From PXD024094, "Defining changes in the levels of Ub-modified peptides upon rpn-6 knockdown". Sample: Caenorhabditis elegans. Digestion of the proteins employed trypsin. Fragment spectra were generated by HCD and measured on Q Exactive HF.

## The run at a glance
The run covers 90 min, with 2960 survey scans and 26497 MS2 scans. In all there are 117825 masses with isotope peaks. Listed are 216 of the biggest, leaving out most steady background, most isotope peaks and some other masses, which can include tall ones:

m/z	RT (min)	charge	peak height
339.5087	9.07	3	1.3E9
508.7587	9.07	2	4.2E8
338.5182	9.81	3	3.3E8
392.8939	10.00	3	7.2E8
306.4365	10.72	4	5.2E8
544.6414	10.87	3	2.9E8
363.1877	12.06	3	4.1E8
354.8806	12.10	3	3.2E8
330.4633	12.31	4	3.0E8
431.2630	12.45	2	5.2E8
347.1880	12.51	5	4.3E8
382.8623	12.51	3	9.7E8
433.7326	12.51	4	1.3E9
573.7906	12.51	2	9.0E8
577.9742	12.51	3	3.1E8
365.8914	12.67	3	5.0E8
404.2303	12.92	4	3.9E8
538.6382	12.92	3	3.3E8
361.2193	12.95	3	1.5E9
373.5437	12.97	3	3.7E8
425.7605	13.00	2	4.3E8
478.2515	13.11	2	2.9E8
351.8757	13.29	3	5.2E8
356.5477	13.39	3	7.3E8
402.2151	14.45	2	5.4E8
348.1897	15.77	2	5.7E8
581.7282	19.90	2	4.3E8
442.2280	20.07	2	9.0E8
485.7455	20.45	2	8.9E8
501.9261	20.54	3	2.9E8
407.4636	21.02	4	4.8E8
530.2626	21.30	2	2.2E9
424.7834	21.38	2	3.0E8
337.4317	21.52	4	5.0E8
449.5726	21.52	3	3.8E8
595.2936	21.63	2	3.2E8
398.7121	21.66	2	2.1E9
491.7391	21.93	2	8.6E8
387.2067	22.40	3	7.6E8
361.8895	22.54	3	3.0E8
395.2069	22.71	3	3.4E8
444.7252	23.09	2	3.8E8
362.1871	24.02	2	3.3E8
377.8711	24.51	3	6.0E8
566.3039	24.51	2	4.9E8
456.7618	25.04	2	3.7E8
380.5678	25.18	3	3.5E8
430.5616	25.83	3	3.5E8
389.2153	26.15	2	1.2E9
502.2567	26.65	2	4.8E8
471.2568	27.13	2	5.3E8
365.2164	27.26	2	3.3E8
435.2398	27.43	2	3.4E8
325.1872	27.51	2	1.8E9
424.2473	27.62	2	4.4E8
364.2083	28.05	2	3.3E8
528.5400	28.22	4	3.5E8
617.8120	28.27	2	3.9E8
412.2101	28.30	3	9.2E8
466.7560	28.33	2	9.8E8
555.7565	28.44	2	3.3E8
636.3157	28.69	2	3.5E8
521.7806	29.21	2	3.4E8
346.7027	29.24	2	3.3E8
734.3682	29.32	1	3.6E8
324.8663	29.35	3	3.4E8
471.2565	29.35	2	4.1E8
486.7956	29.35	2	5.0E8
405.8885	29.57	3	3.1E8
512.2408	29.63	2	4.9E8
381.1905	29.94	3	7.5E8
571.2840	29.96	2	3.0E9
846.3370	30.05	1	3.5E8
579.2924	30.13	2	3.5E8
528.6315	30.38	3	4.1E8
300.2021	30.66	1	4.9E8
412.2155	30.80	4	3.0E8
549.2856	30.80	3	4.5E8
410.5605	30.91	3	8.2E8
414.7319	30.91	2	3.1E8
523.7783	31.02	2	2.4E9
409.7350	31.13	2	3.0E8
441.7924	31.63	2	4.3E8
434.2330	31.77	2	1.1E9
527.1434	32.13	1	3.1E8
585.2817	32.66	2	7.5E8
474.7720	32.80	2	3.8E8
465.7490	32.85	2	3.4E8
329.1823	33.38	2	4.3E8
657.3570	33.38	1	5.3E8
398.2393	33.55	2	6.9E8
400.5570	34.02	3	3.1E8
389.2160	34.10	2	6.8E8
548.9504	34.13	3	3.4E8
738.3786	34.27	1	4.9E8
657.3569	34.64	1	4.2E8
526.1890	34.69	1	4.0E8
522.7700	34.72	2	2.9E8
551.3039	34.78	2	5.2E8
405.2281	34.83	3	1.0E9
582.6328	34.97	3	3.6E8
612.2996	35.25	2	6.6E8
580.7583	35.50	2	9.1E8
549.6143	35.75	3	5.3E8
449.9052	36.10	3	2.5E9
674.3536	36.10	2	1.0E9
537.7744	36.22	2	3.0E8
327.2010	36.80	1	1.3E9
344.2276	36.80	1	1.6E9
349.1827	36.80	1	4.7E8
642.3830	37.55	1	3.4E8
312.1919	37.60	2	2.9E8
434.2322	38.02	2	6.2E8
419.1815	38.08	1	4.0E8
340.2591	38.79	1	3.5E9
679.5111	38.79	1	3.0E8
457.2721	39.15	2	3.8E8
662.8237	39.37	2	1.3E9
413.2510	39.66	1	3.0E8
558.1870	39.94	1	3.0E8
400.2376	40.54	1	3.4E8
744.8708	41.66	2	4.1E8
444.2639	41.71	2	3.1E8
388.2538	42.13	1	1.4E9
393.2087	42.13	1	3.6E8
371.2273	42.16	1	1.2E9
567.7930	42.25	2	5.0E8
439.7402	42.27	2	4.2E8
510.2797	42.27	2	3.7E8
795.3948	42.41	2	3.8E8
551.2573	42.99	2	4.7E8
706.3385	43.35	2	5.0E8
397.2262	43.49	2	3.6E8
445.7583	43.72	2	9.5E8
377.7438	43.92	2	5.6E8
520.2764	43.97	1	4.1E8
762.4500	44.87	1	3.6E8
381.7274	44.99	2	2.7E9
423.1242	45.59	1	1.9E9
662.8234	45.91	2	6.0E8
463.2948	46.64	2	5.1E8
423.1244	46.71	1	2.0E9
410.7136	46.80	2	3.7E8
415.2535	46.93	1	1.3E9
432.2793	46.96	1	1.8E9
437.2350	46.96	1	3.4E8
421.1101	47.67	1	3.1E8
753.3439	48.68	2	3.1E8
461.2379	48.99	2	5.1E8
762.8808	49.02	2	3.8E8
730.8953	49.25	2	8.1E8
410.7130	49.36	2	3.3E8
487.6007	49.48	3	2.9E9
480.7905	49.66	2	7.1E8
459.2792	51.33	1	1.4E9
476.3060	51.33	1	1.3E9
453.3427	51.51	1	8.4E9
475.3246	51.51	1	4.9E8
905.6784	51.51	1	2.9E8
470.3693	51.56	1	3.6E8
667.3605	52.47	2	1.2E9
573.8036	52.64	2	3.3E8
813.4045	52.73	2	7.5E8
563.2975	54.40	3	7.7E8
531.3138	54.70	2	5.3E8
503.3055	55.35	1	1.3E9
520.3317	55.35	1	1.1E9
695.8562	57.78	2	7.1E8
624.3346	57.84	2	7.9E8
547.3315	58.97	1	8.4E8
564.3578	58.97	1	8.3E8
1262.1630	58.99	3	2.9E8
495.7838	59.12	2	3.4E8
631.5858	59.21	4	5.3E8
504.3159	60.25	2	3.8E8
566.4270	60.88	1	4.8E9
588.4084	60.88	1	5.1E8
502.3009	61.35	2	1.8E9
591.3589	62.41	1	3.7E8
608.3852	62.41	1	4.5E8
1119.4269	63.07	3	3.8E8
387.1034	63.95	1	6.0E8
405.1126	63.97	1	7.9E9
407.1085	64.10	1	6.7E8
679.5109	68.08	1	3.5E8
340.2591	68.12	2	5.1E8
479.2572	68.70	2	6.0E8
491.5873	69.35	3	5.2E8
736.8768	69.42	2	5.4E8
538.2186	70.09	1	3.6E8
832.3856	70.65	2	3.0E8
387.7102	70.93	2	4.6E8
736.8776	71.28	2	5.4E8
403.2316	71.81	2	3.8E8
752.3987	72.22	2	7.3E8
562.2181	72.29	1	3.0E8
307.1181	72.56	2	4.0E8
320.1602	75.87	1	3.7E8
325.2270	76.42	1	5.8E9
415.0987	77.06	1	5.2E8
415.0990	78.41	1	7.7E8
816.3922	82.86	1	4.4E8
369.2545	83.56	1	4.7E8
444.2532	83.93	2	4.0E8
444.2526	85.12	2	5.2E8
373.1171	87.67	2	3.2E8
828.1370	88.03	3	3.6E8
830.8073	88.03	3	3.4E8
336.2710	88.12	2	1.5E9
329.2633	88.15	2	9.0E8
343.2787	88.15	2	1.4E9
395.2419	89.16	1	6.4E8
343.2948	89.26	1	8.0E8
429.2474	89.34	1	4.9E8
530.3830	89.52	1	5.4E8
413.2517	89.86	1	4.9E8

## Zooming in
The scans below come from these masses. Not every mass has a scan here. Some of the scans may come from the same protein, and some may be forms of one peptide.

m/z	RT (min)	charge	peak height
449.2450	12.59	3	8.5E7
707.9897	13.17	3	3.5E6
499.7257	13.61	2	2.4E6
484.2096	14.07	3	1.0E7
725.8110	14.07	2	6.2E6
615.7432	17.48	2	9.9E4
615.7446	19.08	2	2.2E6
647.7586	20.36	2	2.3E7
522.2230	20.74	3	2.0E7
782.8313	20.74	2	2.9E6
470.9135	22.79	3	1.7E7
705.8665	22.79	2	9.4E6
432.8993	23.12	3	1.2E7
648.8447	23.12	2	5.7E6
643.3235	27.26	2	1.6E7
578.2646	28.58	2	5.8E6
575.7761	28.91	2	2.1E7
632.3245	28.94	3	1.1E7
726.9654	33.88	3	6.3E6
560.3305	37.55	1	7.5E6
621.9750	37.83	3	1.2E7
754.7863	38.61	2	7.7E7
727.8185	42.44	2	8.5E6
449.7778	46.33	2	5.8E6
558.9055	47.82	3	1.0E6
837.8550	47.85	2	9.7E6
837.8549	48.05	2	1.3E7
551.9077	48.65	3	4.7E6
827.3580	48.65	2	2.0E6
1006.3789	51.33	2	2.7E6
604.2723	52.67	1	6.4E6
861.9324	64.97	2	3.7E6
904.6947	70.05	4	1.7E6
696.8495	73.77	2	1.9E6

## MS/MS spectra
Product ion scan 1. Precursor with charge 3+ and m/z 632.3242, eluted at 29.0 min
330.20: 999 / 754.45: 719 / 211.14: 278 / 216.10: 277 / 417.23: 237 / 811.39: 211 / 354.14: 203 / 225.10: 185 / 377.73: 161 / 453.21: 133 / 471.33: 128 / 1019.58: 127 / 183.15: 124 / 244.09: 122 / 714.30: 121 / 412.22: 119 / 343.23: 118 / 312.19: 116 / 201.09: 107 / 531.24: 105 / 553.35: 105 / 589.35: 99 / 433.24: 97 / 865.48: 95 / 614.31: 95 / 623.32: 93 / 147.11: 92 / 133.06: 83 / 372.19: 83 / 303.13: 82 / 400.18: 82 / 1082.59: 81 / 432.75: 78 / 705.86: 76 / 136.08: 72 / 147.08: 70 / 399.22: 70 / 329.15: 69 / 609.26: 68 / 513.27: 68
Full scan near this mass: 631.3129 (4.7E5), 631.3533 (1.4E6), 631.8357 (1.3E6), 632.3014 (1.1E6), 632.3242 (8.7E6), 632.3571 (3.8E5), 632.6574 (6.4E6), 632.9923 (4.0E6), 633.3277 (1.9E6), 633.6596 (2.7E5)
Annotation: 147.11 = y1, 343.23 = y3, 471.33 = y4, 754.45 = y7, 377.73 = y7(2+), 1082.59 = y10, 705.86 = y13(2+), 714.30 = b5, 865.48 = y8-NH3, 432.75 = y8-H2O(2+), 433.24 = y8-NH3(2+), 329.15 = int NDV, 400.18 = int NDVA, 412.22 = int PADK
Best match: (ac)-AEK(gg)NDVAEQPADKPVK
Probability correct: 0.90

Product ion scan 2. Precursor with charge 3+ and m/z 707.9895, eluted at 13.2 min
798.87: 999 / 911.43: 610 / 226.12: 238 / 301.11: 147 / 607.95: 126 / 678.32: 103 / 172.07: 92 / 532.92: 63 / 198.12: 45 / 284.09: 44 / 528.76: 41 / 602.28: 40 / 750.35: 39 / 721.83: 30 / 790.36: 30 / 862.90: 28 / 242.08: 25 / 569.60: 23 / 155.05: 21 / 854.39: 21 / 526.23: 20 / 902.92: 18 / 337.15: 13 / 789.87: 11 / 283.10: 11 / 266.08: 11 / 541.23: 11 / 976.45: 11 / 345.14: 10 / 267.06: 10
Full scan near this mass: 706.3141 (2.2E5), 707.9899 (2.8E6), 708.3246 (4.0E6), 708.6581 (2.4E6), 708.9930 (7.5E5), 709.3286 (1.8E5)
Annotation: 528.76 = y10(2+), 678.32 = y13(2+), 721.83 = y14(2+), 750.35 = y15(2+), 798.87 = y16(2+), 862.90 = y17(2+), 911.43 = y18(2+), 607.95 = y18(3+), 172.07 = b2, 301.11 = b3, 526.23 = b5, 789.87 = y16-H2O(2+), 790.36 = y16-NH3(2+), 854.39 = y17-NH3(2+), 902.92 = y18-NH3(2+), 155.05 = b2-NH3, 283.10 = b3-H2O, 284.09 = b3-NH3, 198.12 = int PQ-CO, 226.12 = int PQ, 541.23 = int PGSP(ox)GE
Best match: NGEPQPGSP(ox)GEP(ox)GRP(ox)GQP(ox)GSR
Probability correct: 0.40

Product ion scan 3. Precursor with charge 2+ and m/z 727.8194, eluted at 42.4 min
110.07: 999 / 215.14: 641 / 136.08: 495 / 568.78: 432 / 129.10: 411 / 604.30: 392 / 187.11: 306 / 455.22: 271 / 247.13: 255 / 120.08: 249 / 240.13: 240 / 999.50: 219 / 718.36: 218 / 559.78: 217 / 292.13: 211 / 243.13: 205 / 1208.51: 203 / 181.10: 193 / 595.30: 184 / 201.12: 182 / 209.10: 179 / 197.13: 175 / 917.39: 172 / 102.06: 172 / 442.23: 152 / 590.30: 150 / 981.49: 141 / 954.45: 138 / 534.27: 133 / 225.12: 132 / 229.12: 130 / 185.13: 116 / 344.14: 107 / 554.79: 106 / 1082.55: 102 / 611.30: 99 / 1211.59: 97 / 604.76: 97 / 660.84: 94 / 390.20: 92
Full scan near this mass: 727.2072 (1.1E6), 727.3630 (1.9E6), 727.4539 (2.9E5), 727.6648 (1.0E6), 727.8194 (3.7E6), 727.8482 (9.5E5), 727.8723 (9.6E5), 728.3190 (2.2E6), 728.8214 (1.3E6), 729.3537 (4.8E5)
Annotation: 247.13 = y2, 292.13 = b2, 534.27 = b3, 1208.51 = b9, 604.76 = b9(2+), 229.12 = y2-H2O, 344.14 = y3-H2O, 102.06 = Imm-E, 136.08 = Imm-Y
Best match: YQK(gg)EDSLDDLD
Probability correct: 0.50

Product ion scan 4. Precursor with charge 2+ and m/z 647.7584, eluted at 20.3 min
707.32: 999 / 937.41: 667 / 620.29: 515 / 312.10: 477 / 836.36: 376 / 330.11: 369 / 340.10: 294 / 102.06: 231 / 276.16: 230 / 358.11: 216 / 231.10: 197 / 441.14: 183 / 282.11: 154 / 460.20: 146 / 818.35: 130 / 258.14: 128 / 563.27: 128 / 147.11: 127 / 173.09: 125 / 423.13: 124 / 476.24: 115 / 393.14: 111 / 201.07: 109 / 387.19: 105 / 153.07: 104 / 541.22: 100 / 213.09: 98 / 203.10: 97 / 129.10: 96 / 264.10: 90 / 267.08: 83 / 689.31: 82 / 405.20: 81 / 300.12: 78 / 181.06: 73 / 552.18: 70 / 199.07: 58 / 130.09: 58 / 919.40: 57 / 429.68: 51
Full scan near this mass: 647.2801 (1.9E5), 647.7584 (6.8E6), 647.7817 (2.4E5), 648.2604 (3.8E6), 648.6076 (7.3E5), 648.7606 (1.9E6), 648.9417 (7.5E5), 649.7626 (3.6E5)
Annotation: 147.11 = y1, 276.16 = y2, 405.20 = y3, 476.24 = y4, 563.27 = y5, 620.29 = y6, 707.32 = y7, 836.36 = y8, 937.41 = y9, 358.11 = b2, 129.10 = y1-H2O, 130.09 = y1-NH3, 258.14 = y2-H2O, 387.19 = y3-H2O, 689.31 = y7-H2O, 818.35 = y8-H2O, 919.40 = y9-H2O, 460.20 = y9-H2O(2+), 340.10 = b2-H2O, 441.14 = b3-H2O, 102.06 = a1, 330.11 = a2, 203.10 = int TE-CO, 213.09 = int TE-H2O, 231.10 = int TE
Best match: EC(nem)TESGSAEEK
Probability correct: 0.99

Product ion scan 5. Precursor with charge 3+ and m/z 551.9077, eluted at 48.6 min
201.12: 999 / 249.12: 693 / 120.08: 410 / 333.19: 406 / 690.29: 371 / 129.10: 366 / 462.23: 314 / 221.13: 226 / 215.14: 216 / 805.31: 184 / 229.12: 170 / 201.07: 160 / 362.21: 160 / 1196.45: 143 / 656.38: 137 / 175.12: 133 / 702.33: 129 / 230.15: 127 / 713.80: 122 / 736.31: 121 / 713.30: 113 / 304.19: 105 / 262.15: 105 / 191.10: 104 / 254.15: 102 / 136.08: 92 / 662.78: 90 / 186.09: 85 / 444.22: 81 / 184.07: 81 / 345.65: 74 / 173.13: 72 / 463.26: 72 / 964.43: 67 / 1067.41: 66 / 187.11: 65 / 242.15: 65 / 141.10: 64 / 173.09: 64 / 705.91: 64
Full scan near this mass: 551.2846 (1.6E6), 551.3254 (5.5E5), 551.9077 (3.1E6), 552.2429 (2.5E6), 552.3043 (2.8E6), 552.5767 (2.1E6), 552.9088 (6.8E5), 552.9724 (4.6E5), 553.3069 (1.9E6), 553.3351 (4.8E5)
Annotation: 175.12 = y1, 262.15 = y2, 333.19 = y3, 462.23 = y4, 690.29 = y5, 345.65 = y5(2+), 805.31 = y6, 1067.41 = y8, 1196.45 = y9, 662.78 = y10(2+), 713.30 = y11(2+), 229.12 = b2, 702.33 = b6, 964.43 = b8, 444.22 = y4-H2O, 201.12 = a2, 215.14 = int LT, 230.15 = int TK, 120.08 = Imm-F, 713.80 = y11(2+) M+1
Best match: DLTKEDFDC(nem)EASR
Probability correct: 0.99

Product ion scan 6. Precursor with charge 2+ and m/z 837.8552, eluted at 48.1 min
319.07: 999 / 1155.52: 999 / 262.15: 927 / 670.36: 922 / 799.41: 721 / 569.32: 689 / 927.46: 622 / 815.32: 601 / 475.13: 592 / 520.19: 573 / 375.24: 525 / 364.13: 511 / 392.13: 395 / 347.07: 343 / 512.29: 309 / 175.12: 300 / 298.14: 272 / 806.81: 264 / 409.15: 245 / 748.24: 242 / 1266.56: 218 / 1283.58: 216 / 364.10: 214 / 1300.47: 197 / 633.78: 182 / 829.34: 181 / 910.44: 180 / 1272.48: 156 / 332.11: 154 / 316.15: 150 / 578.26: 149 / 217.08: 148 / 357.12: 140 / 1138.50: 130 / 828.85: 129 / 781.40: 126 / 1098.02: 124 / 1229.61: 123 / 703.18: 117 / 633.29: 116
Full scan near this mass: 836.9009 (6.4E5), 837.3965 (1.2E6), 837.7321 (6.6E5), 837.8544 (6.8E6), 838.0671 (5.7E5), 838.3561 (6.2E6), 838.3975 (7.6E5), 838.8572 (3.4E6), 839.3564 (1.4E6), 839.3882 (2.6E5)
Annotation: 175.12 = y1, 262.15 = y2, 375.24 = y3, 512.29 = y4, 569.32 = y5, 670.36 = y6, 799.41 = y7, 927.46 = y8, 1155.52 = y9, 578.26 = y9(2+), 1283.58 = y10, 392.13 = b2, 520.19 = b3, 748.24 = b4, 1300.47 = b9, 781.40 = y7-H2O, 910.44 = y8-NH3, 1138.50 = y9-NH3, 1266.56 = y10-NH3, 633.29 = y10-H2O(2+), 633.78 = y10-NH3(2+), 364.13 = a2, 1272.48 = a9, 828.85 = prec-H2O(2+), 829.34 = prec-NH3(2+), 357.12 = int QC(nem)
Best match: C(nem)YQC(nem)QETGHISR
Probability correct: 0.99

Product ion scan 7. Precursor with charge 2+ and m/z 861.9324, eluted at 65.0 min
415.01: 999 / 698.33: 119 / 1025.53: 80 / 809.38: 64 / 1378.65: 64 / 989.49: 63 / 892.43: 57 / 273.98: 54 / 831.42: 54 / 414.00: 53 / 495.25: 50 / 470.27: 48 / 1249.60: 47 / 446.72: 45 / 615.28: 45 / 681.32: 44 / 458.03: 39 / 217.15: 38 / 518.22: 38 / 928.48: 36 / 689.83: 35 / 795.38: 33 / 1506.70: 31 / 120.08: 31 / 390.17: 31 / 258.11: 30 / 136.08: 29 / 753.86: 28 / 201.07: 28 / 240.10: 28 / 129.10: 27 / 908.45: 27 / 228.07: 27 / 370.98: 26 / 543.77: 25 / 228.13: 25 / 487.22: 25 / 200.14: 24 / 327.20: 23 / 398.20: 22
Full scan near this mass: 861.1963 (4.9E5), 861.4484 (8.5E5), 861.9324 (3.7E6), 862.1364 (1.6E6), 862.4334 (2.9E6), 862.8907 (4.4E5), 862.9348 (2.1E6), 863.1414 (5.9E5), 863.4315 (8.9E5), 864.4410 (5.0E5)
Annotation: 217.15 = y2, 831.42 = y7, 928.48 = y8, 1025.53 = y9, 470.27 = b3, 698.33 = b4, 795.38 = b5, 892.43 = b6, 446.72 = b6(2+), 989.49 = b7, 495.25 = b7(2+), 543.77 = b8(2+), 1249.60 = b9, 1378.65 = b10, 689.83 = b10(2+), 1506.70 = b11, 753.86 = b11(2+), 327.20 = y3-H2O, 390.17 = int PYE, 487.22 = int PPYE, 518.22 = int PYEQ, 615.28 = int PPYEQ, 681.32 = int PPPPYE, 136.08 = Imm-Y
Best match: K(gg)NIC(nem)PPPPYEQVV
Probability correct: 0.99

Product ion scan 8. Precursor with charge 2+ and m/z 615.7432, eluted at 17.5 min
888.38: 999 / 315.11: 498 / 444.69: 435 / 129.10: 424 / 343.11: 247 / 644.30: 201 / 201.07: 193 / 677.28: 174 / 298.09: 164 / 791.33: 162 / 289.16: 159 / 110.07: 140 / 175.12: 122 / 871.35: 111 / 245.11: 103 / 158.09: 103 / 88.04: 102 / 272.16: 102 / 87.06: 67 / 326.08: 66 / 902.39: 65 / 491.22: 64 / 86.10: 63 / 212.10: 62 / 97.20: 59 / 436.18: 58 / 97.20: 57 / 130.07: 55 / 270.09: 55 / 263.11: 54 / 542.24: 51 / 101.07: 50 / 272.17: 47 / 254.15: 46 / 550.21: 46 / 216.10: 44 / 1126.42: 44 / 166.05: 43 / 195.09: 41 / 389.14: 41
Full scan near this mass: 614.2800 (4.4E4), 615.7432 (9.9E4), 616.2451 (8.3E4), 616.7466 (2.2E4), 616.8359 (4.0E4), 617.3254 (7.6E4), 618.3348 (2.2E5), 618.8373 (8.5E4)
Annotation: 175.12 = y1, 289.16 = y3, 491.22 = y5, 677.28 = y7, 791.33 = y8, 888.38 = y9, 444.69 = y9(2+), 343.11 = b2, 158.09 = y1-NH3, 871.35 = y9-NH3, 436.18 = y9-NH3(2+), 550.21 = y10-NH3(2+), 326.08 = b2-NH3, 87.06 = a1, 315.11 = a2, 212.10 = int PN, 88.04 = Imm-D
Best match: NC(nem)PNGESDGGR
Probability correct: 0.99

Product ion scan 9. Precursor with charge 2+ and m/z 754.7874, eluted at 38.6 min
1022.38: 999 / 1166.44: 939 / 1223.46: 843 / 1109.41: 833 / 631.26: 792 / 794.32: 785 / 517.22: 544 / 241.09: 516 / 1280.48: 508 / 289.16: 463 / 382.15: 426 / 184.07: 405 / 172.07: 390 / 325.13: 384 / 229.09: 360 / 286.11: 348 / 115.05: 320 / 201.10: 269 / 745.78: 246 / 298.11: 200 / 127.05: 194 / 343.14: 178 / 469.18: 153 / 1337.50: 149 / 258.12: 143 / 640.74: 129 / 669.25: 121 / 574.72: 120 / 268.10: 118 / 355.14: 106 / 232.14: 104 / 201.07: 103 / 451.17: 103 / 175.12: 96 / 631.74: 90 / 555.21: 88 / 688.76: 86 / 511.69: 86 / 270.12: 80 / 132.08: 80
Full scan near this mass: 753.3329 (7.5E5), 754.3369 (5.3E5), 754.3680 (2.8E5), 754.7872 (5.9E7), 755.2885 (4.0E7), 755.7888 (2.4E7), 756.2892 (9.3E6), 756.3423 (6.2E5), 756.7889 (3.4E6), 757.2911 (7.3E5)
Annotation: 175.12 = y1, 232.14 = y2, 289.16 = y3, 517.22 = y4, 631.26 = y5, 794.32 = y6, 1022.38 = y7, 511.69 = y7(2+), 1109.41 = y8, 555.21 = y8(2+), 1166.44 = y9, 1223.46 = y10, 1280.48 = y11, 640.74 = y11(2+), 1337.50 = y12, 669.25 = y12(2+), 115.05 = b2, 172.07 = b3, 229.09 = b4, 286.11 = b5, 343.14 = b6, 574.72 = y9-H2O(2+), 631.74 = y11-H2O(2+), 688.76 = y13-H2O(2+), 268.10 = b5-H2O, 325.13 = b6-H2O, 382.15 = b7-H2O, 469.18 = b8-H2O, 201.10 = a4, 258.12 = a5, 745.78 = prec-H2O(2+)
Best match: GGGGGGGSC(nem)YNC(nem)GGR
Probability correct: 0.99

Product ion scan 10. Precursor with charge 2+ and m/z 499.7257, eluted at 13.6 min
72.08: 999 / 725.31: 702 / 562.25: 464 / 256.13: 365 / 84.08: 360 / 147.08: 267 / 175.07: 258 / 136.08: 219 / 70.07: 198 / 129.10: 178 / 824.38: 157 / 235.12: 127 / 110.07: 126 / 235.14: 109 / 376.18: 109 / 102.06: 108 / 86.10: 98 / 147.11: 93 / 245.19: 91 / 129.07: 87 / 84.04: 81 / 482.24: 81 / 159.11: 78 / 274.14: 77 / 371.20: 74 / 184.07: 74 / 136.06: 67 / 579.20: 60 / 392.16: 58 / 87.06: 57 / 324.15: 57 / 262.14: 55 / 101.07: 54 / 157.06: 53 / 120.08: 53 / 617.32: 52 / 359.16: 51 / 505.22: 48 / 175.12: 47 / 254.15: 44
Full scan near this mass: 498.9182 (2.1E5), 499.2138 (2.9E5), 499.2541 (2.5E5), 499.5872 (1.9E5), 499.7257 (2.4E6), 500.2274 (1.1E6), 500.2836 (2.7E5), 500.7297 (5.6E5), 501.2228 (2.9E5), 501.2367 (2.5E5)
Annotation: 147.11 = y1, 262.14 = y2, 376.18 = y3, 505.22 = y4, 562.25 = y5, 725.31 = y6, 824.38 = y7, 175.07 = b2, 274.14 = b3, 129.10 = y1-H2O, 359.16 = y3-NH3, 157.06 = b2-H2O, 256.13 = b3-H2O, 147.08 = a2, 72.08 = Imm-V, 84.04 = Imm-E-H2O, 84.08 = Imm-K-NH3, 87.06 = Imm-N, 102.06 = Imm-E, 136.08 = Imm-Y
Best match: SSVYGENDK
Probability correct: 0.99

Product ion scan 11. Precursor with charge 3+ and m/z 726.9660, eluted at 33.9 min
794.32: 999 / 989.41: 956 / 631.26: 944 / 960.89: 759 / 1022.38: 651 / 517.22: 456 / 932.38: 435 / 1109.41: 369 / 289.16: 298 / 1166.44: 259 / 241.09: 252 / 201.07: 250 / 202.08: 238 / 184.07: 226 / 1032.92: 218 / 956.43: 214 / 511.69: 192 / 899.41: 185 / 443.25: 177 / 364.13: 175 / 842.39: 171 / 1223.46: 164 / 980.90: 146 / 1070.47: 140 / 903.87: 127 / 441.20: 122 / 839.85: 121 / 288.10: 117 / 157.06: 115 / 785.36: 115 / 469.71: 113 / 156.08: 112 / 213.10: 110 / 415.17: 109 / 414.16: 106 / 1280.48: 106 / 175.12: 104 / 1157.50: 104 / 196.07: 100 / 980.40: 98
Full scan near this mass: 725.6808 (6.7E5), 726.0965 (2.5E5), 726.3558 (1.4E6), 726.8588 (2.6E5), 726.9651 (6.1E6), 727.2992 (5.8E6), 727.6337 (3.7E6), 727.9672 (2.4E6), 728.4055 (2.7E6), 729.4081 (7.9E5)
Relative to scan 9, this peptide measures about 670.32 Da heavier. The peaks in common include scan 9's y5, y6, y7, y7(2+), y8, y9, y10 and y11. Moved by the same mass: scan 9's b2 to 785.36 (b10 here), b3 to 842.39 (b11 here), b4 to 899.41 (b12 here), b5 to 956.43 (b13 here).
Annotation: 175.12 = y1, 289.16 = y3, 517.22 = y4, 631.26 = y5, 794.32 = y6, 1022.38 = y7, 511.69 = y7(2+), 1109.41 = y8, 1166.44 = y9, 1223.46 = y10, 1280.48 = y11, 839.85 = y16(2+), 903.87 = y17(2+), 932.38 = y18(2+), 960.89 = y19(2+), 989.41 = y20(2+), 1032.92 = y21(2+), 202.08 = b3, 785.36 = b10, 842.39 = b11, 899.41 = b12, 956.43 = b13, 1070.47 = b15, 1157.50 = b16, 980.40 = y20-H2O(2+), 980.90 = y20-NH3(2+), 184.07 = b3-H2O, 241.09 = b4-H2O, 441.20 = b12-H2O(2+), 469.71 = b13-H2O(2+)
Best match: GGSGGGQR(me)GGGGGGGSC(nem)YNC(nem)GGR
Probability correct: 0.85

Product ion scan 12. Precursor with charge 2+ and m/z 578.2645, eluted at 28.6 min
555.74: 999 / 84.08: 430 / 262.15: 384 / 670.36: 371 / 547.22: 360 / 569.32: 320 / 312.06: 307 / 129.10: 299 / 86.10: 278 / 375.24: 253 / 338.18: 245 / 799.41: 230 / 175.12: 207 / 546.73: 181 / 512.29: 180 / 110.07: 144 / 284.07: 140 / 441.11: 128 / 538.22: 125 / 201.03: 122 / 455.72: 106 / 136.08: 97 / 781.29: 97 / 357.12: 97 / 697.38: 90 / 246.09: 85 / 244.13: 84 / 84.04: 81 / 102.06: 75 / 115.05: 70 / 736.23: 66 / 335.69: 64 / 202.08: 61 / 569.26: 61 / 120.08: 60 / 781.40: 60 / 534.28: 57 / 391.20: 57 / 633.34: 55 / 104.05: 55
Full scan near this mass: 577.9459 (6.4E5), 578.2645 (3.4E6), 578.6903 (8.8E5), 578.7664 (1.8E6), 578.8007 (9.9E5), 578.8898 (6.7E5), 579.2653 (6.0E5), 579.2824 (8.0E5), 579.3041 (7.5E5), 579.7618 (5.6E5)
Against scan 6, the neutral mass is about 519.18 Da lighter. Shared peaks include that scan's y1, y2, y3, y4, y5, y6 and y7. Moved by the same mass: scan 6's b9 to 781.29 (b6 here).
Annotation: 175.12 = y1, 262.15 = y2, 375.24 = y3, 512.29 = y4, 569.32 = y5, 670.36 = y6, 335.69 = y6(2+), 799.41 = y7, 357.12 = b2, 781.29 = b6, 781.40 = y7-H2O, 391.20 = y7-H2O(2+), 455.72 = y8-NH3(2+), 569.26 = prec-H2O(2+), 338.18 = int HIS, 84.04 = Imm-E-H2O, 86.10 = Imm-L/I, 102.06 = Imm-E, 110.07 = Imm-H
Best match: C(nem)QETGHISR
Probability correct: 0.99

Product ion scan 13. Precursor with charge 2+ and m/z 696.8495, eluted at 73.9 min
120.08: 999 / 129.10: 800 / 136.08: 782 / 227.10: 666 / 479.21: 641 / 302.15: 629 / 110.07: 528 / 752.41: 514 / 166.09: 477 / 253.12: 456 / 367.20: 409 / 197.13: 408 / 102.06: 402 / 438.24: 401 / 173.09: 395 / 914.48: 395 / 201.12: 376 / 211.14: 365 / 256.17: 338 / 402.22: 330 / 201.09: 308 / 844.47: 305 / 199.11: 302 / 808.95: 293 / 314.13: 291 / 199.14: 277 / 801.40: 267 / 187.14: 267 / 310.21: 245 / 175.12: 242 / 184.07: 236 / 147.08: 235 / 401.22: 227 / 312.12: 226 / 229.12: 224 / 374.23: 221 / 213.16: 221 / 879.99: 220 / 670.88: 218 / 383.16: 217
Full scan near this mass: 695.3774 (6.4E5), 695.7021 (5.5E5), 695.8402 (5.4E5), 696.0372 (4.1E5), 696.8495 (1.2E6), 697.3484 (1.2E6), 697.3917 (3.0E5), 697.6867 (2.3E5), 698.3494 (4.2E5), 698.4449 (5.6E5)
Annotation: 166.09 = y1, 253.12 = y2, 479.21 = y4, 801.40 = b7, 914.48 = b8, 314.13 = int PES, 102.06 = Imm-E, 120.08 = Imm-F
Best match: TKDLDLDIPESF
Probability correct: 0.80

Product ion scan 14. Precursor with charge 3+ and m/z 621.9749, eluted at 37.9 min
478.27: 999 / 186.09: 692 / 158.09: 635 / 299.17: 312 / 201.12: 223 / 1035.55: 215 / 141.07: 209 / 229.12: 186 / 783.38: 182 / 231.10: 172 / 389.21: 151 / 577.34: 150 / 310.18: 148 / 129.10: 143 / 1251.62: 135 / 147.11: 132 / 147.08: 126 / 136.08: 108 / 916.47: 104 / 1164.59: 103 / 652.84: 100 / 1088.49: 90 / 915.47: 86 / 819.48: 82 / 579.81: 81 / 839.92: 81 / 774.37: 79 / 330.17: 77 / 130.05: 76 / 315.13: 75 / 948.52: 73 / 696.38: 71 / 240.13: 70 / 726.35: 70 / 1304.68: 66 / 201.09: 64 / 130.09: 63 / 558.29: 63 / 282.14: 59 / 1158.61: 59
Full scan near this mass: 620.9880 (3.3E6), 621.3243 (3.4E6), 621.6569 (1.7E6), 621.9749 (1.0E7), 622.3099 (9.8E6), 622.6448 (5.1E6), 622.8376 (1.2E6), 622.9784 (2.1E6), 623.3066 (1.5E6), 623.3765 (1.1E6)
Annotation: 147.11 = y1, 310.18 = y2, 478.27 = y4, 577.34 = y5, 819.48 = y6, 948.52 = y7, 1035.55 = y8, 1164.59 = y9, 1251.62 = y10, 726.35 = y12(2+), 783.38 = y14(2+), 839.92 = y15(2+), 186.09 = b2, 299.17 = b3, 129.10 = y1-H2O, 130.09 = y1-NH3, 147.08 = y2-NH3(2+), 774.37 = y14-H2O(2+), 282.14 = b3-NH3, 158.09 = a2, 201.09 = int AE, 315.13 = int GGAE, 558.29 = int SEK(gg)V, 136.08 = Imm-Y
Best match: NAIGGAESESEK(gg)VPAYK
Probability correct: 0.99

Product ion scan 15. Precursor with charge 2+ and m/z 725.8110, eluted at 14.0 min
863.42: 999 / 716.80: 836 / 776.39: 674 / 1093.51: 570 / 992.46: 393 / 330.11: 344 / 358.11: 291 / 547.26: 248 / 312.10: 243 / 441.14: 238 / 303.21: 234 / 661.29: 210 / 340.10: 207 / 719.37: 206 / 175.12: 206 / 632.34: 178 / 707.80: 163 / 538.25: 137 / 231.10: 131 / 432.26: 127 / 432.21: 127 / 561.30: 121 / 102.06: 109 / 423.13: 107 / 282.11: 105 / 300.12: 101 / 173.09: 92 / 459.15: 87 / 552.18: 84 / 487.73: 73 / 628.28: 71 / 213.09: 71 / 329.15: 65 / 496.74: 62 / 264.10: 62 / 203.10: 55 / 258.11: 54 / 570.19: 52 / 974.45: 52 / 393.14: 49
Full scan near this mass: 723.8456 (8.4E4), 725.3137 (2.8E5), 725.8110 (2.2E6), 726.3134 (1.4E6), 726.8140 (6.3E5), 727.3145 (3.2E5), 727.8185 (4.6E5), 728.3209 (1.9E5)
Relative to scan 4, the neutral mass is about 156.11 Da heavier. The peaks in common include scan 4's b2. Shifted by that mass: that scan's y1 to 303.21 (y2 here), y2 to 432.26 (y3 here), y3 to 561.30 (y4 here), y4 to 632.34 (y5 here), y5 to 719.37 (y6 here).
Annotation: 175.12 = y1, 303.21 = y2, 432.26 = y3, 561.30 = y4, 632.34 = y5, 719.37 = y6, 776.39 = y7, 863.42 = y8, 432.21 = y8(2+), 992.46 = y9, 496.74 = y9(2+), 1093.51 = y10, 547.26 = y10(2+), 661.29 = y11(2+), 358.11 = b2, 459.15 = b3, 974.45 = y9-H2O, 487.73 = y9-H2O(2+), 538.25 = y10-H2O(2+), 340.10 = b2-H2O, 441.14 = b3-H2O, 570.19 = b4-H2O, 102.06 = a1, 330.11 = a2, 716.80 = prec-H2O(2+), 203.10 = int TE-CO, 213.09 = int TE-H2O, 231.10 = int TE
Best match: EC(nem)TESGSAEEKR
Probability correct: 0.99

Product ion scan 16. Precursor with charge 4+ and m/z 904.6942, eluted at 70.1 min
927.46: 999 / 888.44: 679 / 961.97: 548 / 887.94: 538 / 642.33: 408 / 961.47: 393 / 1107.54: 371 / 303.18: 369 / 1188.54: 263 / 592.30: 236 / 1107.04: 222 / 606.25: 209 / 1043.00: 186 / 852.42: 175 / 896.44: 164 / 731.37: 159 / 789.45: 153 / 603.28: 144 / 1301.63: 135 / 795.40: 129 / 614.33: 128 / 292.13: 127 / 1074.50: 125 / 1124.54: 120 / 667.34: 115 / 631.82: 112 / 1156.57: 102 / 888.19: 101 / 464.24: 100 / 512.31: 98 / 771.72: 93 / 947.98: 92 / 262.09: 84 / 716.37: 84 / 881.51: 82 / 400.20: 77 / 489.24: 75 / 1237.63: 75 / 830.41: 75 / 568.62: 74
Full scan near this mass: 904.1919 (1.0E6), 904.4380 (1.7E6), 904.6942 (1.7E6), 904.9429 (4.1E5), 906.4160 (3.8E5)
Annotation: no assignments
Best match: unassigned

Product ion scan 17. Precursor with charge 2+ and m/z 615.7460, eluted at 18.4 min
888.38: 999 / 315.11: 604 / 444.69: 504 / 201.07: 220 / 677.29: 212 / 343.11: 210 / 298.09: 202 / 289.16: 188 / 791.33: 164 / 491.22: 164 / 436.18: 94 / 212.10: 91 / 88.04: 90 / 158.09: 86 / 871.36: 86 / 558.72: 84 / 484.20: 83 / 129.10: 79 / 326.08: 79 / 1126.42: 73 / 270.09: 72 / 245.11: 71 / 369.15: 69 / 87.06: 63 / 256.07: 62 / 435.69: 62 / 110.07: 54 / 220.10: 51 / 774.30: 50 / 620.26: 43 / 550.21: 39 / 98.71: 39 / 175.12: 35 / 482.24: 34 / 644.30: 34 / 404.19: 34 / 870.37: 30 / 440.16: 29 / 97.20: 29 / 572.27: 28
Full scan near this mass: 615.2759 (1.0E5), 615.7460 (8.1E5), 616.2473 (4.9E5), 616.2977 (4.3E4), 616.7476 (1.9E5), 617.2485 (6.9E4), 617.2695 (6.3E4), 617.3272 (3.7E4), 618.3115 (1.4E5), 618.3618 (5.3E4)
The same precursor as scan 8. Recurring here: that scan's b2, y1, y3, y5, y7, y8, y9 and y9(2+).
Annotation: 175.12 = y1, 289.16 = y3, 404.19 = y4, 491.22 = y5, 620.26 = y6, 677.29 = y7, 791.33 = y8, 888.38 = y9, 444.69 = y9(2+), 558.72 = y10(2+), 343.11 = b2, 440.16 = b3, 158.09 = y1-NH3, 774.30 = y8-NH3, 870.37 = y9-H2O, 871.36 = y9-NH3, 435.69 = y9-H2O(2+), 436.18 = y9-NH3(2+), 550.21 = y10-NH3(2+), 326.08 = b2-NH3, 87.06 = a1, 315.11 = a2, 212.10 = int PN, 88.04 = Imm-D
Best match: NC(nem)PNGESDGGR
Probability correct: 0.99

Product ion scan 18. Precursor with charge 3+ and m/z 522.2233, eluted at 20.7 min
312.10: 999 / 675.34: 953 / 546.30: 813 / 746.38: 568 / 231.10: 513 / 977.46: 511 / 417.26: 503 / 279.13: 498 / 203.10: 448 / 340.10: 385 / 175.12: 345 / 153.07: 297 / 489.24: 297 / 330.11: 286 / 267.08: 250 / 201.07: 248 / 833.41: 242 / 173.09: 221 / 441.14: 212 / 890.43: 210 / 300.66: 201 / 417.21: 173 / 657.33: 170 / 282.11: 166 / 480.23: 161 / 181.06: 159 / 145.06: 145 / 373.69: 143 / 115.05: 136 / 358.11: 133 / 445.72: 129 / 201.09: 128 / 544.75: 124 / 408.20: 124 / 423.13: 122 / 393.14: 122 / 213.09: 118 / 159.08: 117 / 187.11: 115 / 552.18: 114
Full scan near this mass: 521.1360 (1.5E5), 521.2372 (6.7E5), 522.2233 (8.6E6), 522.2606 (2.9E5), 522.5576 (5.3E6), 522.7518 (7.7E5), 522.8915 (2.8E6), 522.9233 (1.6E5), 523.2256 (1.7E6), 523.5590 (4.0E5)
Relative to scan 15, the neutral mass is about 114.04 Da heavier. Recurring here: scan 15's b2 and y1. Moved by the same mass: scan 15's y2 to 417.26, y3 to 546.30, y4 to 675.34, y5 to 746.38, y6 to 833.41.
Annotation: 175.12 = y1, 417.26 = y2, 546.30 = y3, 675.34 = y4, 746.38 = y5, 373.69 = y5(2+), 833.41 = y6, 417.21 = y6(2+), 890.43 = y7, 445.72 = y7(2+), 977.46 = y8, 489.24 = y8(2+), 358.11 = b2, 657.33 = y4-H2O, 408.20 = y6-H2O(2+), 480.23 = y8-H2O(2+), 544.75 = y9-H2O(2+), 340.10 = b2-H2O, 441.14 = b3-H2O, 330.11 = a2, 145.06 = int SG, 159.08 = int SA, 173.09 = int AE-CO, 201.09 = int AE, 203.10 = int TE-CO, 213.09 = int TE-H2O, 231.10 = int TE
Best match: EC(nem)TESGSAEEK(gg)R
Probability correct: 0.99

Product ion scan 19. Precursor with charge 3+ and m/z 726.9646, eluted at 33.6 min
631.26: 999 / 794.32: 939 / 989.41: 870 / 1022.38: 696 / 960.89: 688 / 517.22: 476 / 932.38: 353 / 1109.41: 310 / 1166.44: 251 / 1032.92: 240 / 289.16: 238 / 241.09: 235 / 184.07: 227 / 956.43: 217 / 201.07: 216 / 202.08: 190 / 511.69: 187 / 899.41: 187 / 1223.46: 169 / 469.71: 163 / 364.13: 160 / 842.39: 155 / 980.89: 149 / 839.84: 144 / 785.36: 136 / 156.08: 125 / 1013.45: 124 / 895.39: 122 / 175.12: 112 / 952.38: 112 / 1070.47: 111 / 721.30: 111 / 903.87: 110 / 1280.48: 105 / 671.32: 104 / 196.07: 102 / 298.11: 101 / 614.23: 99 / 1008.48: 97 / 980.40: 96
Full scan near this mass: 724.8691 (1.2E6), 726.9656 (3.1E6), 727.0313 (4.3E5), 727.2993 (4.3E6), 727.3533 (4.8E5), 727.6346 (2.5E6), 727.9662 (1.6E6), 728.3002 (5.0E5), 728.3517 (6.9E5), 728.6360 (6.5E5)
Same precursor as scan 11 and at about the same time. Recurring here: that scan's y10, y11, y16(2+), y17(2+), y18(2+), y19(2+), y20(2+) and y21(2+).
Annotation: 175.12 = y1, 289.16 = y3, 517.22 = y4, 631.26 = y5, 794.32 = y6, 1022.38 = y7, 511.69 = y7(2+), 1109.41 = y8, 1166.44 = y9, 1223.46 = y10, 1280.48 = y11, 839.84 = y16(2+), 903.87 = y17(2+), 932.38 = y18(2+), 960.89 = y19(2+), 989.41 = y20(2+), 1032.92 = y21(2+), 202.08 = b3, 671.32 = b8, 785.36 = b10, 842.39 = b11, 899.41 = b12, 956.43 = b13, 1013.45 = b14, 1070.47 = b15, 614.23 = y5-NH3, 952.38 = y19-NH3(2+), 980.40 = y20-H2O(2+), 980.89 = y20-NH3(2+), 184.07 = b3-H2O, 241.09 = b4-H2O, 298.11 = b5-H2O, 469.71 = b13-H2O(2+), 721.30 = prec-NH3(3+)
Best match: GGSGGGQR(me)GGGGGGGSC(nem)YNC(nem)GGR
Probability correct: 0.90

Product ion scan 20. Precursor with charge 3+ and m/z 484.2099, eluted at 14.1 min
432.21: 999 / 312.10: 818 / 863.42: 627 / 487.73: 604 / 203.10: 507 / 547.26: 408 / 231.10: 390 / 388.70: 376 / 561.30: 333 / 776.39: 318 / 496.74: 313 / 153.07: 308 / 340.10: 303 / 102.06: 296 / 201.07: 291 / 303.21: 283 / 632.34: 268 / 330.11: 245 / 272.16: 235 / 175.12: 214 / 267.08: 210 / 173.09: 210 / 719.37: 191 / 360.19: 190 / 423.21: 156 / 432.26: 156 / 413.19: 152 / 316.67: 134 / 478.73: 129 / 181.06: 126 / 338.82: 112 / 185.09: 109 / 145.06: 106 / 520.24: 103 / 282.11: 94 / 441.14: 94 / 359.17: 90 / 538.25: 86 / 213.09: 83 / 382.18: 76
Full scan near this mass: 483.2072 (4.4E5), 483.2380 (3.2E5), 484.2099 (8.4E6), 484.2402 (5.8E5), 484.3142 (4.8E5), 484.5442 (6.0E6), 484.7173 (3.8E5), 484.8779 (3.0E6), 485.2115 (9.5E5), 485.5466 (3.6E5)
The same neutral mass as scan 15, at another charge and at about the same time. Shared peaks include that scan's y4, y5, y6, y7, y8, y8(2+), y9(2+) and y10(2+).
Annotation: 175.12 = y1, 303.21 = y2, 432.26 = y3, 561.30 = y4, 632.34 = y5, 316.67 = y5(2+), 719.37 = y6, 360.19 = y6(2+), 776.39 = y7, 388.70 = y7(2+), 863.42 = y8, 432.21 = y8(2+), 496.74 = y9(2+), 547.26 = y10(2+), 423.21 = y8-H2O(2+), 487.73 = y9-H2O(2+), 538.25 = y10-H2O(2+), 340.10 = b2-H2O, 441.14 = b3-H2O, 102.06 = a1, 330.11 = a2, 145.06 = int SG, 203.10 = int TE-CO, 213.09 = int TE-H2O, 231.10 = int TE
Best match: EC(nem)TESGSAEEKR
Probability correct: 0.99

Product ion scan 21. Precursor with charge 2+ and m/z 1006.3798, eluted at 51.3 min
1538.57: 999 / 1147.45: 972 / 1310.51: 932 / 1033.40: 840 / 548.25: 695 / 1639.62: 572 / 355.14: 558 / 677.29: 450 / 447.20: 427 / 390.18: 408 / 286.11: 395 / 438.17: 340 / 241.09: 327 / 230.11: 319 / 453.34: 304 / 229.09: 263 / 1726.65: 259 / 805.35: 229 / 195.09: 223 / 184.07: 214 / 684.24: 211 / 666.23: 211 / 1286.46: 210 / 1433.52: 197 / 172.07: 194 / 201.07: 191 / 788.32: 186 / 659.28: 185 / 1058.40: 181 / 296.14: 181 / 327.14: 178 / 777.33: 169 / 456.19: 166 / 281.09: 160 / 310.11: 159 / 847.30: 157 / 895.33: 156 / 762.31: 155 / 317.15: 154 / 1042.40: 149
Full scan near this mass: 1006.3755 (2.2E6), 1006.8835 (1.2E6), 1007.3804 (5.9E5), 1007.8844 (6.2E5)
Annotation: 390.18 = y3, 447.20 = y4, 548.25 = y5, 677.29 = y6, 805.35 = y7, 1033.40 = y8, 1147.45 = y9, 1310.51 = y10, 1538.57 = y11, 1639.62 = y12, 1726.65 = y13, 172.07 = b3, 229.09 = b4, 286.11 = b5, 659.28 = y6-H2O, 788.32 = y7-NH3, 355.14 = b6-H2O, 456.19 = b7-H2O, 684.24 = b8-H2O, 847.30 = b9-H2O, 195.09 = int GH, 296.14 = int TGH
Best match: GGGGGSTC(nem)YNC(nem)QETGHFS
Probability correct: 0.99

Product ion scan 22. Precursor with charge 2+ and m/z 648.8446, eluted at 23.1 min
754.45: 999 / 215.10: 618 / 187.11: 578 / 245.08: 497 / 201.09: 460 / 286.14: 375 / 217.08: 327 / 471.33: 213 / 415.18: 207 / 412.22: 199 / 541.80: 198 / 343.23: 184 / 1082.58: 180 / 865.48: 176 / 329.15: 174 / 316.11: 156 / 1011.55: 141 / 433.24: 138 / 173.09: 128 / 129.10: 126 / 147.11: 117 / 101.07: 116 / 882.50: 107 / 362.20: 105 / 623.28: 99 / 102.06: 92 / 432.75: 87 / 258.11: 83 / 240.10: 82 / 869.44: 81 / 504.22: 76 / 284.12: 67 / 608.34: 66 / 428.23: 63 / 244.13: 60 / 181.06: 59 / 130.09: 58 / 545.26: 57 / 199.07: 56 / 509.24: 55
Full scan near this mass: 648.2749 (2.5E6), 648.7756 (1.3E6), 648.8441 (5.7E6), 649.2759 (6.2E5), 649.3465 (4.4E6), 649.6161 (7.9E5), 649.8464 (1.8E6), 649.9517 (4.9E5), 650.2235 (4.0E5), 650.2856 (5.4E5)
Compared with scan 1, this peptide measures about 598.28 Da lighter. The peaks in common include that scan's y1, y3, y4, y7 and y10.
Annotation: 147.11 = y1, 343.23 = y3, 471.33 = y4, 754.45 = y7, 882.50 = y8, 1011.55 = y9, 1082.58 = y10, 541.80 = y10(2+), 215.10 = b2, 286.14 = b3, 415.18 = b4, 129.10 = y1-H2O, 130.09 = y1-NH3, 865.48 = y8-NH3, 432.75 = y8-H2O(2+), 433.24 = y8-NH3(2+), 187.11 = a2, 173.09 = int AE-CO, 201.09 = int AE, 240.10 = int EQ-H2O, 244.13 = int DK, 258.11 = int EQ, 284.12 = int PAD, 329.15 = int AEQ, 412.22 = int PADK, 608.34 = int PADKPV, 101.07 = Imm-Q, 102.06 = Imm-E
Best match: DVAEQPADKPVK
Probability correct: 0.99

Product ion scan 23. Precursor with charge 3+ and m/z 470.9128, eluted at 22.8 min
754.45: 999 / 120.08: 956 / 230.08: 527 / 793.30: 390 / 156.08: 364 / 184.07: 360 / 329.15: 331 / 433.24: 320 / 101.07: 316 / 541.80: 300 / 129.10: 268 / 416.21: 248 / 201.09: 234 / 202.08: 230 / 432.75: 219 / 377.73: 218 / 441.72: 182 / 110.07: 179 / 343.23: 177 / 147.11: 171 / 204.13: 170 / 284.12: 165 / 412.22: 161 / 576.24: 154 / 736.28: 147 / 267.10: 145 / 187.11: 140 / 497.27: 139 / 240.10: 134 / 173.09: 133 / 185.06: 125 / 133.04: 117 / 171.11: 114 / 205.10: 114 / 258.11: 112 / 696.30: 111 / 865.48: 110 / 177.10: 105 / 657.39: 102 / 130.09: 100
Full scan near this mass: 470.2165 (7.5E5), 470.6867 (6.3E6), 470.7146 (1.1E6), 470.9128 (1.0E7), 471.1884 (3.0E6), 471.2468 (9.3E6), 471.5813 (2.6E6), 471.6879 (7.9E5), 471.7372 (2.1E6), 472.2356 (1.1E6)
Relative to scan 22, the neutral mass is about 114.04 Da heavier. Recurring here: that scan's y1, y3, y7 and y10(2+). Moved by the same mass: that scan's b2 to 329.15 (b3 here).
Annotation: 147.11 = y1, 343.23 = y3, 657.39 = y6, 754.45 = y7, 377.73 = y7(2+), 541.80 = y10(2+), 230.08 = b2, 329.15 = b3, 129.10 = y1-H2O, 130.09 = y1-NH3, 865.48 = y8-NH3, 432.75 = y8-H2O(2+), 433.24 = y8-NH3(2+), 497.27 = y9-H2O(2+), 202.08 = a2, 171.11 = int VA, 173.09 = int AE-CO, 201.09 = int AE, 240.10 = int EQ-H2O, 258.11 = int EQ, 284.12 = int PAD, 412.22 = int PADK, 101.07 = Imm-Q
Best match: NDVAEQPADKPVK
Probability correct: 0.99

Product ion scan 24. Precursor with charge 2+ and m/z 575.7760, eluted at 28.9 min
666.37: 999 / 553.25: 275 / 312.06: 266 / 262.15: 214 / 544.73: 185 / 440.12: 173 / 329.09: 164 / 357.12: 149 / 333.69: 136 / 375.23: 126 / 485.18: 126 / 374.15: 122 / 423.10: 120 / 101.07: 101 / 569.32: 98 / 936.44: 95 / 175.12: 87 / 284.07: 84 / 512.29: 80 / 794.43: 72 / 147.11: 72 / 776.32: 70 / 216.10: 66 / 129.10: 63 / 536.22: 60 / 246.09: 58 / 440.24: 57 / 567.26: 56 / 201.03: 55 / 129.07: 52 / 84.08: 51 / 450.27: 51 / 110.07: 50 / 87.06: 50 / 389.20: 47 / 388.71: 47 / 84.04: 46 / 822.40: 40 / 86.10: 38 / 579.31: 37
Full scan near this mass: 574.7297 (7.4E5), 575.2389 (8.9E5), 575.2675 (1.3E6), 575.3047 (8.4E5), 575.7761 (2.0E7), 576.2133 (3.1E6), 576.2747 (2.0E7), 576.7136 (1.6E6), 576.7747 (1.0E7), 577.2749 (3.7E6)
Annotation: 175.12 = y1, 262.15 = y2, 375.23 = y3, 512.29 = y4, 569.32 = y5, 666.37 = y6, 333.69 = y6(2+), 794.43 = y7, 357.12 = b2, 485.18 = b3, 776.32 = b6, 388.71 = y7-H2O(2+), 389.20 = y7-NH3(2+), 567.26 = prec-NH3(2+), 84.04 = Imm-Q-NH3, 86.10 = Imm-L/I, 101.07 = Imm-Q, 110.07 = Imm-H
Best match: C(nem)QQPGHISR
Probability correct: 0.99

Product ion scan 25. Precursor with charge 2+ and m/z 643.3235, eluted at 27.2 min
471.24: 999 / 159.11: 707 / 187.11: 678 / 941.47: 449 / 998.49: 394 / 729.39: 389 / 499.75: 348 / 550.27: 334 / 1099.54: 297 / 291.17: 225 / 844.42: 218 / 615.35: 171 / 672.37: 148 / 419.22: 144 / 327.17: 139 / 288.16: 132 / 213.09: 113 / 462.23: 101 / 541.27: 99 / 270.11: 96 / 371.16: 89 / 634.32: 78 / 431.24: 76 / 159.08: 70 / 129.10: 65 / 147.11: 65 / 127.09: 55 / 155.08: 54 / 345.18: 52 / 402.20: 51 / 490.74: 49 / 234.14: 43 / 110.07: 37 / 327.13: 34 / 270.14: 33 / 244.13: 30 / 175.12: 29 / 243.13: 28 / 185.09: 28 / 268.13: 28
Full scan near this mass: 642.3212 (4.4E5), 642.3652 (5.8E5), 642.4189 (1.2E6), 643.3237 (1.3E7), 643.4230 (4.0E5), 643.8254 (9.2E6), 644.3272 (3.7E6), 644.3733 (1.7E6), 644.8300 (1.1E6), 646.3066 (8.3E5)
Annotation: 147.11 = y1, 234.14 = y2, 291.17 = y3, 419.22 = y4, 615.35 = y6, 672.37 = y7, 729.39 = y8, 844.42 = y9, 941.47 = y10, 471.24 = y10(2+), 998.49 = y11, 499.75 = y11(2+), 1099.54 = y12, 550.27 = y12(2+), 187.11 = b2, 288.16 = b3, 345.18 = b4, 129.10 = y1-H2O, 402.20 = y4-NH3, 462.23 = y10-H2O(2+), 490.74 = y11-H2O(2+), 541.27 = y12-H2O(2+), 270.14 = b3-H2O, 327.17 = b4-H2O, 159.11 = a2, 634.32 = prec-H2O(2+), 127.09 = int GP-CO, 155.08 = int GP, 159.08 = int TG, 185.09 = int PD-CO, 213.09 = int PD, 270.11 = int GPD, 327.13 = int GPDG, 371.16 = int TGPD
Best match: SVTGPDGGPVQGSK
Probability correct: 0.99

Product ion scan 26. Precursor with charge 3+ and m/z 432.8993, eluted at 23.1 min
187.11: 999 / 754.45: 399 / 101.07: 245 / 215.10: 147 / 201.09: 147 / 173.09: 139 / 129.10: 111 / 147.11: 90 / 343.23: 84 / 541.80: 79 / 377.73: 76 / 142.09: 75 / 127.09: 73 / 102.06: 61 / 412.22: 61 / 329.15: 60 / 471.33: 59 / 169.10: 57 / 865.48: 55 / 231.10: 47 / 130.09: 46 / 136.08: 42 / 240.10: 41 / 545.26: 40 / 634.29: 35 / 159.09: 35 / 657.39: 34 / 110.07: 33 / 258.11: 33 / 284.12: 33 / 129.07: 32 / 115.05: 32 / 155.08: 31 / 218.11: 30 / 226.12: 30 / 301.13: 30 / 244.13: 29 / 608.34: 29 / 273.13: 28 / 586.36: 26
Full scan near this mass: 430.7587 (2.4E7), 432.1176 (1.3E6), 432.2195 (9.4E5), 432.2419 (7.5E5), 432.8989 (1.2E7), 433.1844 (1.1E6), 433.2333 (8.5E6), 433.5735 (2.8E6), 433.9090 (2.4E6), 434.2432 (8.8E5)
The same neutral mass as scan 22, at another charge and at about the same time. Recurring here: scan 22's b2, y1, y3, y4, y7 and y10(2+).
Annotation: 147.11 = y1, 343.23 = y3, 471.33 = y4, 586.36 = y5, 657.39 = y6, 754.45 = y7, 377.73 = y7(2+), 541.80 = y10(2+), 215.10 = b2, 129.10 = y1-H2O, 130.09 = y1-NH3, 865.48 = y8-NH3, 187.11 = a2, 169.10 = int PA, 173.09 = int AE-CO, 201.09 = int AE, 226.12 = int QP, 240.10 = int EQ-H2O, 244.13 = int DK, 258.11 = int EQ, 284.12 = int PAD, 329.15 = int AEQ, 412.22 = int PADK, 608.34 = int PADKPV, 101.07 = Imm-Q, 102.06 = Imm-E
Best match: DVAEQPADKPVK
Probability correct: 0.99

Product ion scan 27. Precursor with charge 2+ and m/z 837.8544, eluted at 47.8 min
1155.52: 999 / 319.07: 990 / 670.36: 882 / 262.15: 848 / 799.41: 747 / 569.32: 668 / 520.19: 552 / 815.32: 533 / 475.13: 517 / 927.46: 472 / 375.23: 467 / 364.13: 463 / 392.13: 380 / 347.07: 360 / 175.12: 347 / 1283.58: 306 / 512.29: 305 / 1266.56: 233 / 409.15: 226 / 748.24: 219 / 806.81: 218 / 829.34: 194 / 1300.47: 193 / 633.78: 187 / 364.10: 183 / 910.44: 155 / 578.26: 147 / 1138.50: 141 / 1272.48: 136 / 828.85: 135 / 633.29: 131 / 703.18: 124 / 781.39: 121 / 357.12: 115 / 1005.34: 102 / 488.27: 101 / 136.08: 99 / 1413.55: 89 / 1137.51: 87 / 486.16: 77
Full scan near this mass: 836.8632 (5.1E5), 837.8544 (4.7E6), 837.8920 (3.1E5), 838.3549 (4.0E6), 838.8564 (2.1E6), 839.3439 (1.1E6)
The same precursor as scan 6 and at about the same time. Recurring here: scan 6's y4, y5, y6, y7, y8, y9, y9(2+) and y10.
Annotation: 175.12 = y1, 262.15 = y2, 375.23 = y3, 512.29 = y4, 569.32 = y5, 670.36 = y6, 799.41 = y7, 927.46 = y8, 1155.52 = y9, 578.26 = y9(2+), 1283.58 = y10, 392.13 = b2, 520.19 = b3, 748.24 = b4, 1005.34 = b6, 1300.47 = b9, 1413.55 = b10, 781.39 = y7-H2O, 910.44 = y8-NH3, 1137.51 = y9-H2O, 1138.50 = y9-NH3, 1266.56 = y10-NH3, 633.29 = y10-H2O(2+), 633.78 = y10-NH3(2+), 364.13 = a2, 1272.48 = a9, 828.85 = prec-H2O(2+), 829.34 = prec-NH3(2+), 357.12 = int QC(nem), 486.16 = int C(nem)QE, 136.08 = Imm-Y
Best match: C(nem)YQC(nem)QETGHISR
Probability correct: 0.99

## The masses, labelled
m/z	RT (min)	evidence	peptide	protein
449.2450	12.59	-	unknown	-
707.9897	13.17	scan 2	NGEPQPGSP(ox)GEP(ox)GRP(ox)GQP(ox)GSR (only a guess)	col-119, if the peptide is right
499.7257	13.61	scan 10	SSVYGENDK	cpr-6
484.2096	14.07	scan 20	EC(nem)TESGSAEEKR	CCHC-type domain-containing protein (Q966I7)
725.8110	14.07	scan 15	EC(nem)TESGSAEEKR	CCHC-type domain-containing protein (Q966I7)
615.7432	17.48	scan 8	NC(nem)PNGESDGGR	CCHC-type domain-containing protein (Q966I7)
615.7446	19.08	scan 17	NC(nem)PNGESDGGR	CCHC-type domain-containing protein (Q966I7)
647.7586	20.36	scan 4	EC(nem)TESGSAEEK	CCHC-type domain-containing protein (Q966I7)
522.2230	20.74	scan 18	EC(nem)TESGSAEEK(gg)R	CCHC-type domain-containing protein (Q966I7)
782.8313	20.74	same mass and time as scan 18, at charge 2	EC(nem)TESGSAEEK(gg)R	CCHC-type domain-containing protein (Q966I7)
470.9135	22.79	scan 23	NDVAEQPADKPVK	cey-1
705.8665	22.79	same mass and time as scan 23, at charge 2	NDVAEQPADKPVK	cey-1
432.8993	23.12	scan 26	DVAEQPADKPVK	cey-1
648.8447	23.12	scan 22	DVAEQPADKPVK	cey-1
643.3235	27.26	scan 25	SVTGPDGGPVQGSK	cey-1
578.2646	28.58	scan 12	C(nem)QETGHISR	CCHC-type domain-containing protein (Q966I7)
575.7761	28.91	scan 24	C(nem)QQPGHISR	CCHC-type domain-containing protein (Q966I7)
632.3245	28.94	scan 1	(ac)-AEK(gg)NDVAEQPADKPVK	cey-1
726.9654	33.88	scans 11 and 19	GGSGGGQR(me)GGGGGGGSC(nem)YNC(nem)GGR	CCHC-type domain-containing protein (Q966I7)
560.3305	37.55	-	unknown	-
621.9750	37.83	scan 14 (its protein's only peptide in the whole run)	NAIGGAESESEK(gg)VPAYK	aat-6 (rests on one peptide)
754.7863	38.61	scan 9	GGGGGGGSC(nem)YNC(nem)GGR	CCHC-type domain-containing protein (Q966I7)
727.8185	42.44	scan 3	YQK(gg)EDSLDDLD (uncertain)	Transmembrane 9 superfamily member (U4PBU4), if the peptide is right
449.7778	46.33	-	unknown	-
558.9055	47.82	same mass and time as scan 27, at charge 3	C(nem)YQC(nem)QETGHISR	CCHC-type domain-containing protein (Q966I7)
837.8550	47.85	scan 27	C(nem)YQC(nem)QETGHISR	CCHC-type domain-containing protein (Q966I7)
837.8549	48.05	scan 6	C(nem)YQC(nem)QETGHISR	CCHC-type domain-containing protein (Q966I7)
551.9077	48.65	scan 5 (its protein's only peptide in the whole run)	DLTKEDFDC(nem)EASR	cpn-4 (rests on one peptide)
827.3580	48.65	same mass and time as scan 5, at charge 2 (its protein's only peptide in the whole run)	DLTKEDFDC(nem)EASR	cpn-4 (rests on one peptide)
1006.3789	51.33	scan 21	GGGGGSTC(nem)YNC(nem)QETGHFS	CCHC-type domain-containing protein (Q966I7)
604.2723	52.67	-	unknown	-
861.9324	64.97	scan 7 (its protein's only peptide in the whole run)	K(gg)NIC(nem)PPPPYEQVV	Uncharacterized protein (O17390) (rests on one peptide)
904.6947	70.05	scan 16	unknown	-
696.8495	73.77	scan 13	TKDLDLDIPESF (uncertain)	cpr-6, if the peptide is right

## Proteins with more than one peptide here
- Scans 1, 22, 23, 25 and 26: 4 peptides of CSD domain-containing protein (cey-1, O62213). These scans cover residues 2-17 and 86-99 of its 208 residues.
- Scans 4, 6, 8, 9, 11, 12, 15, 17, 18, 19, 20, 21, 24 and 27: 9 peptides of CCHC-type domain-containing protein (CELE_K08D12.3, Q966I7). These scans cover residues 9-28, 30-47, 53-75 and 121-144 of its 151 residues.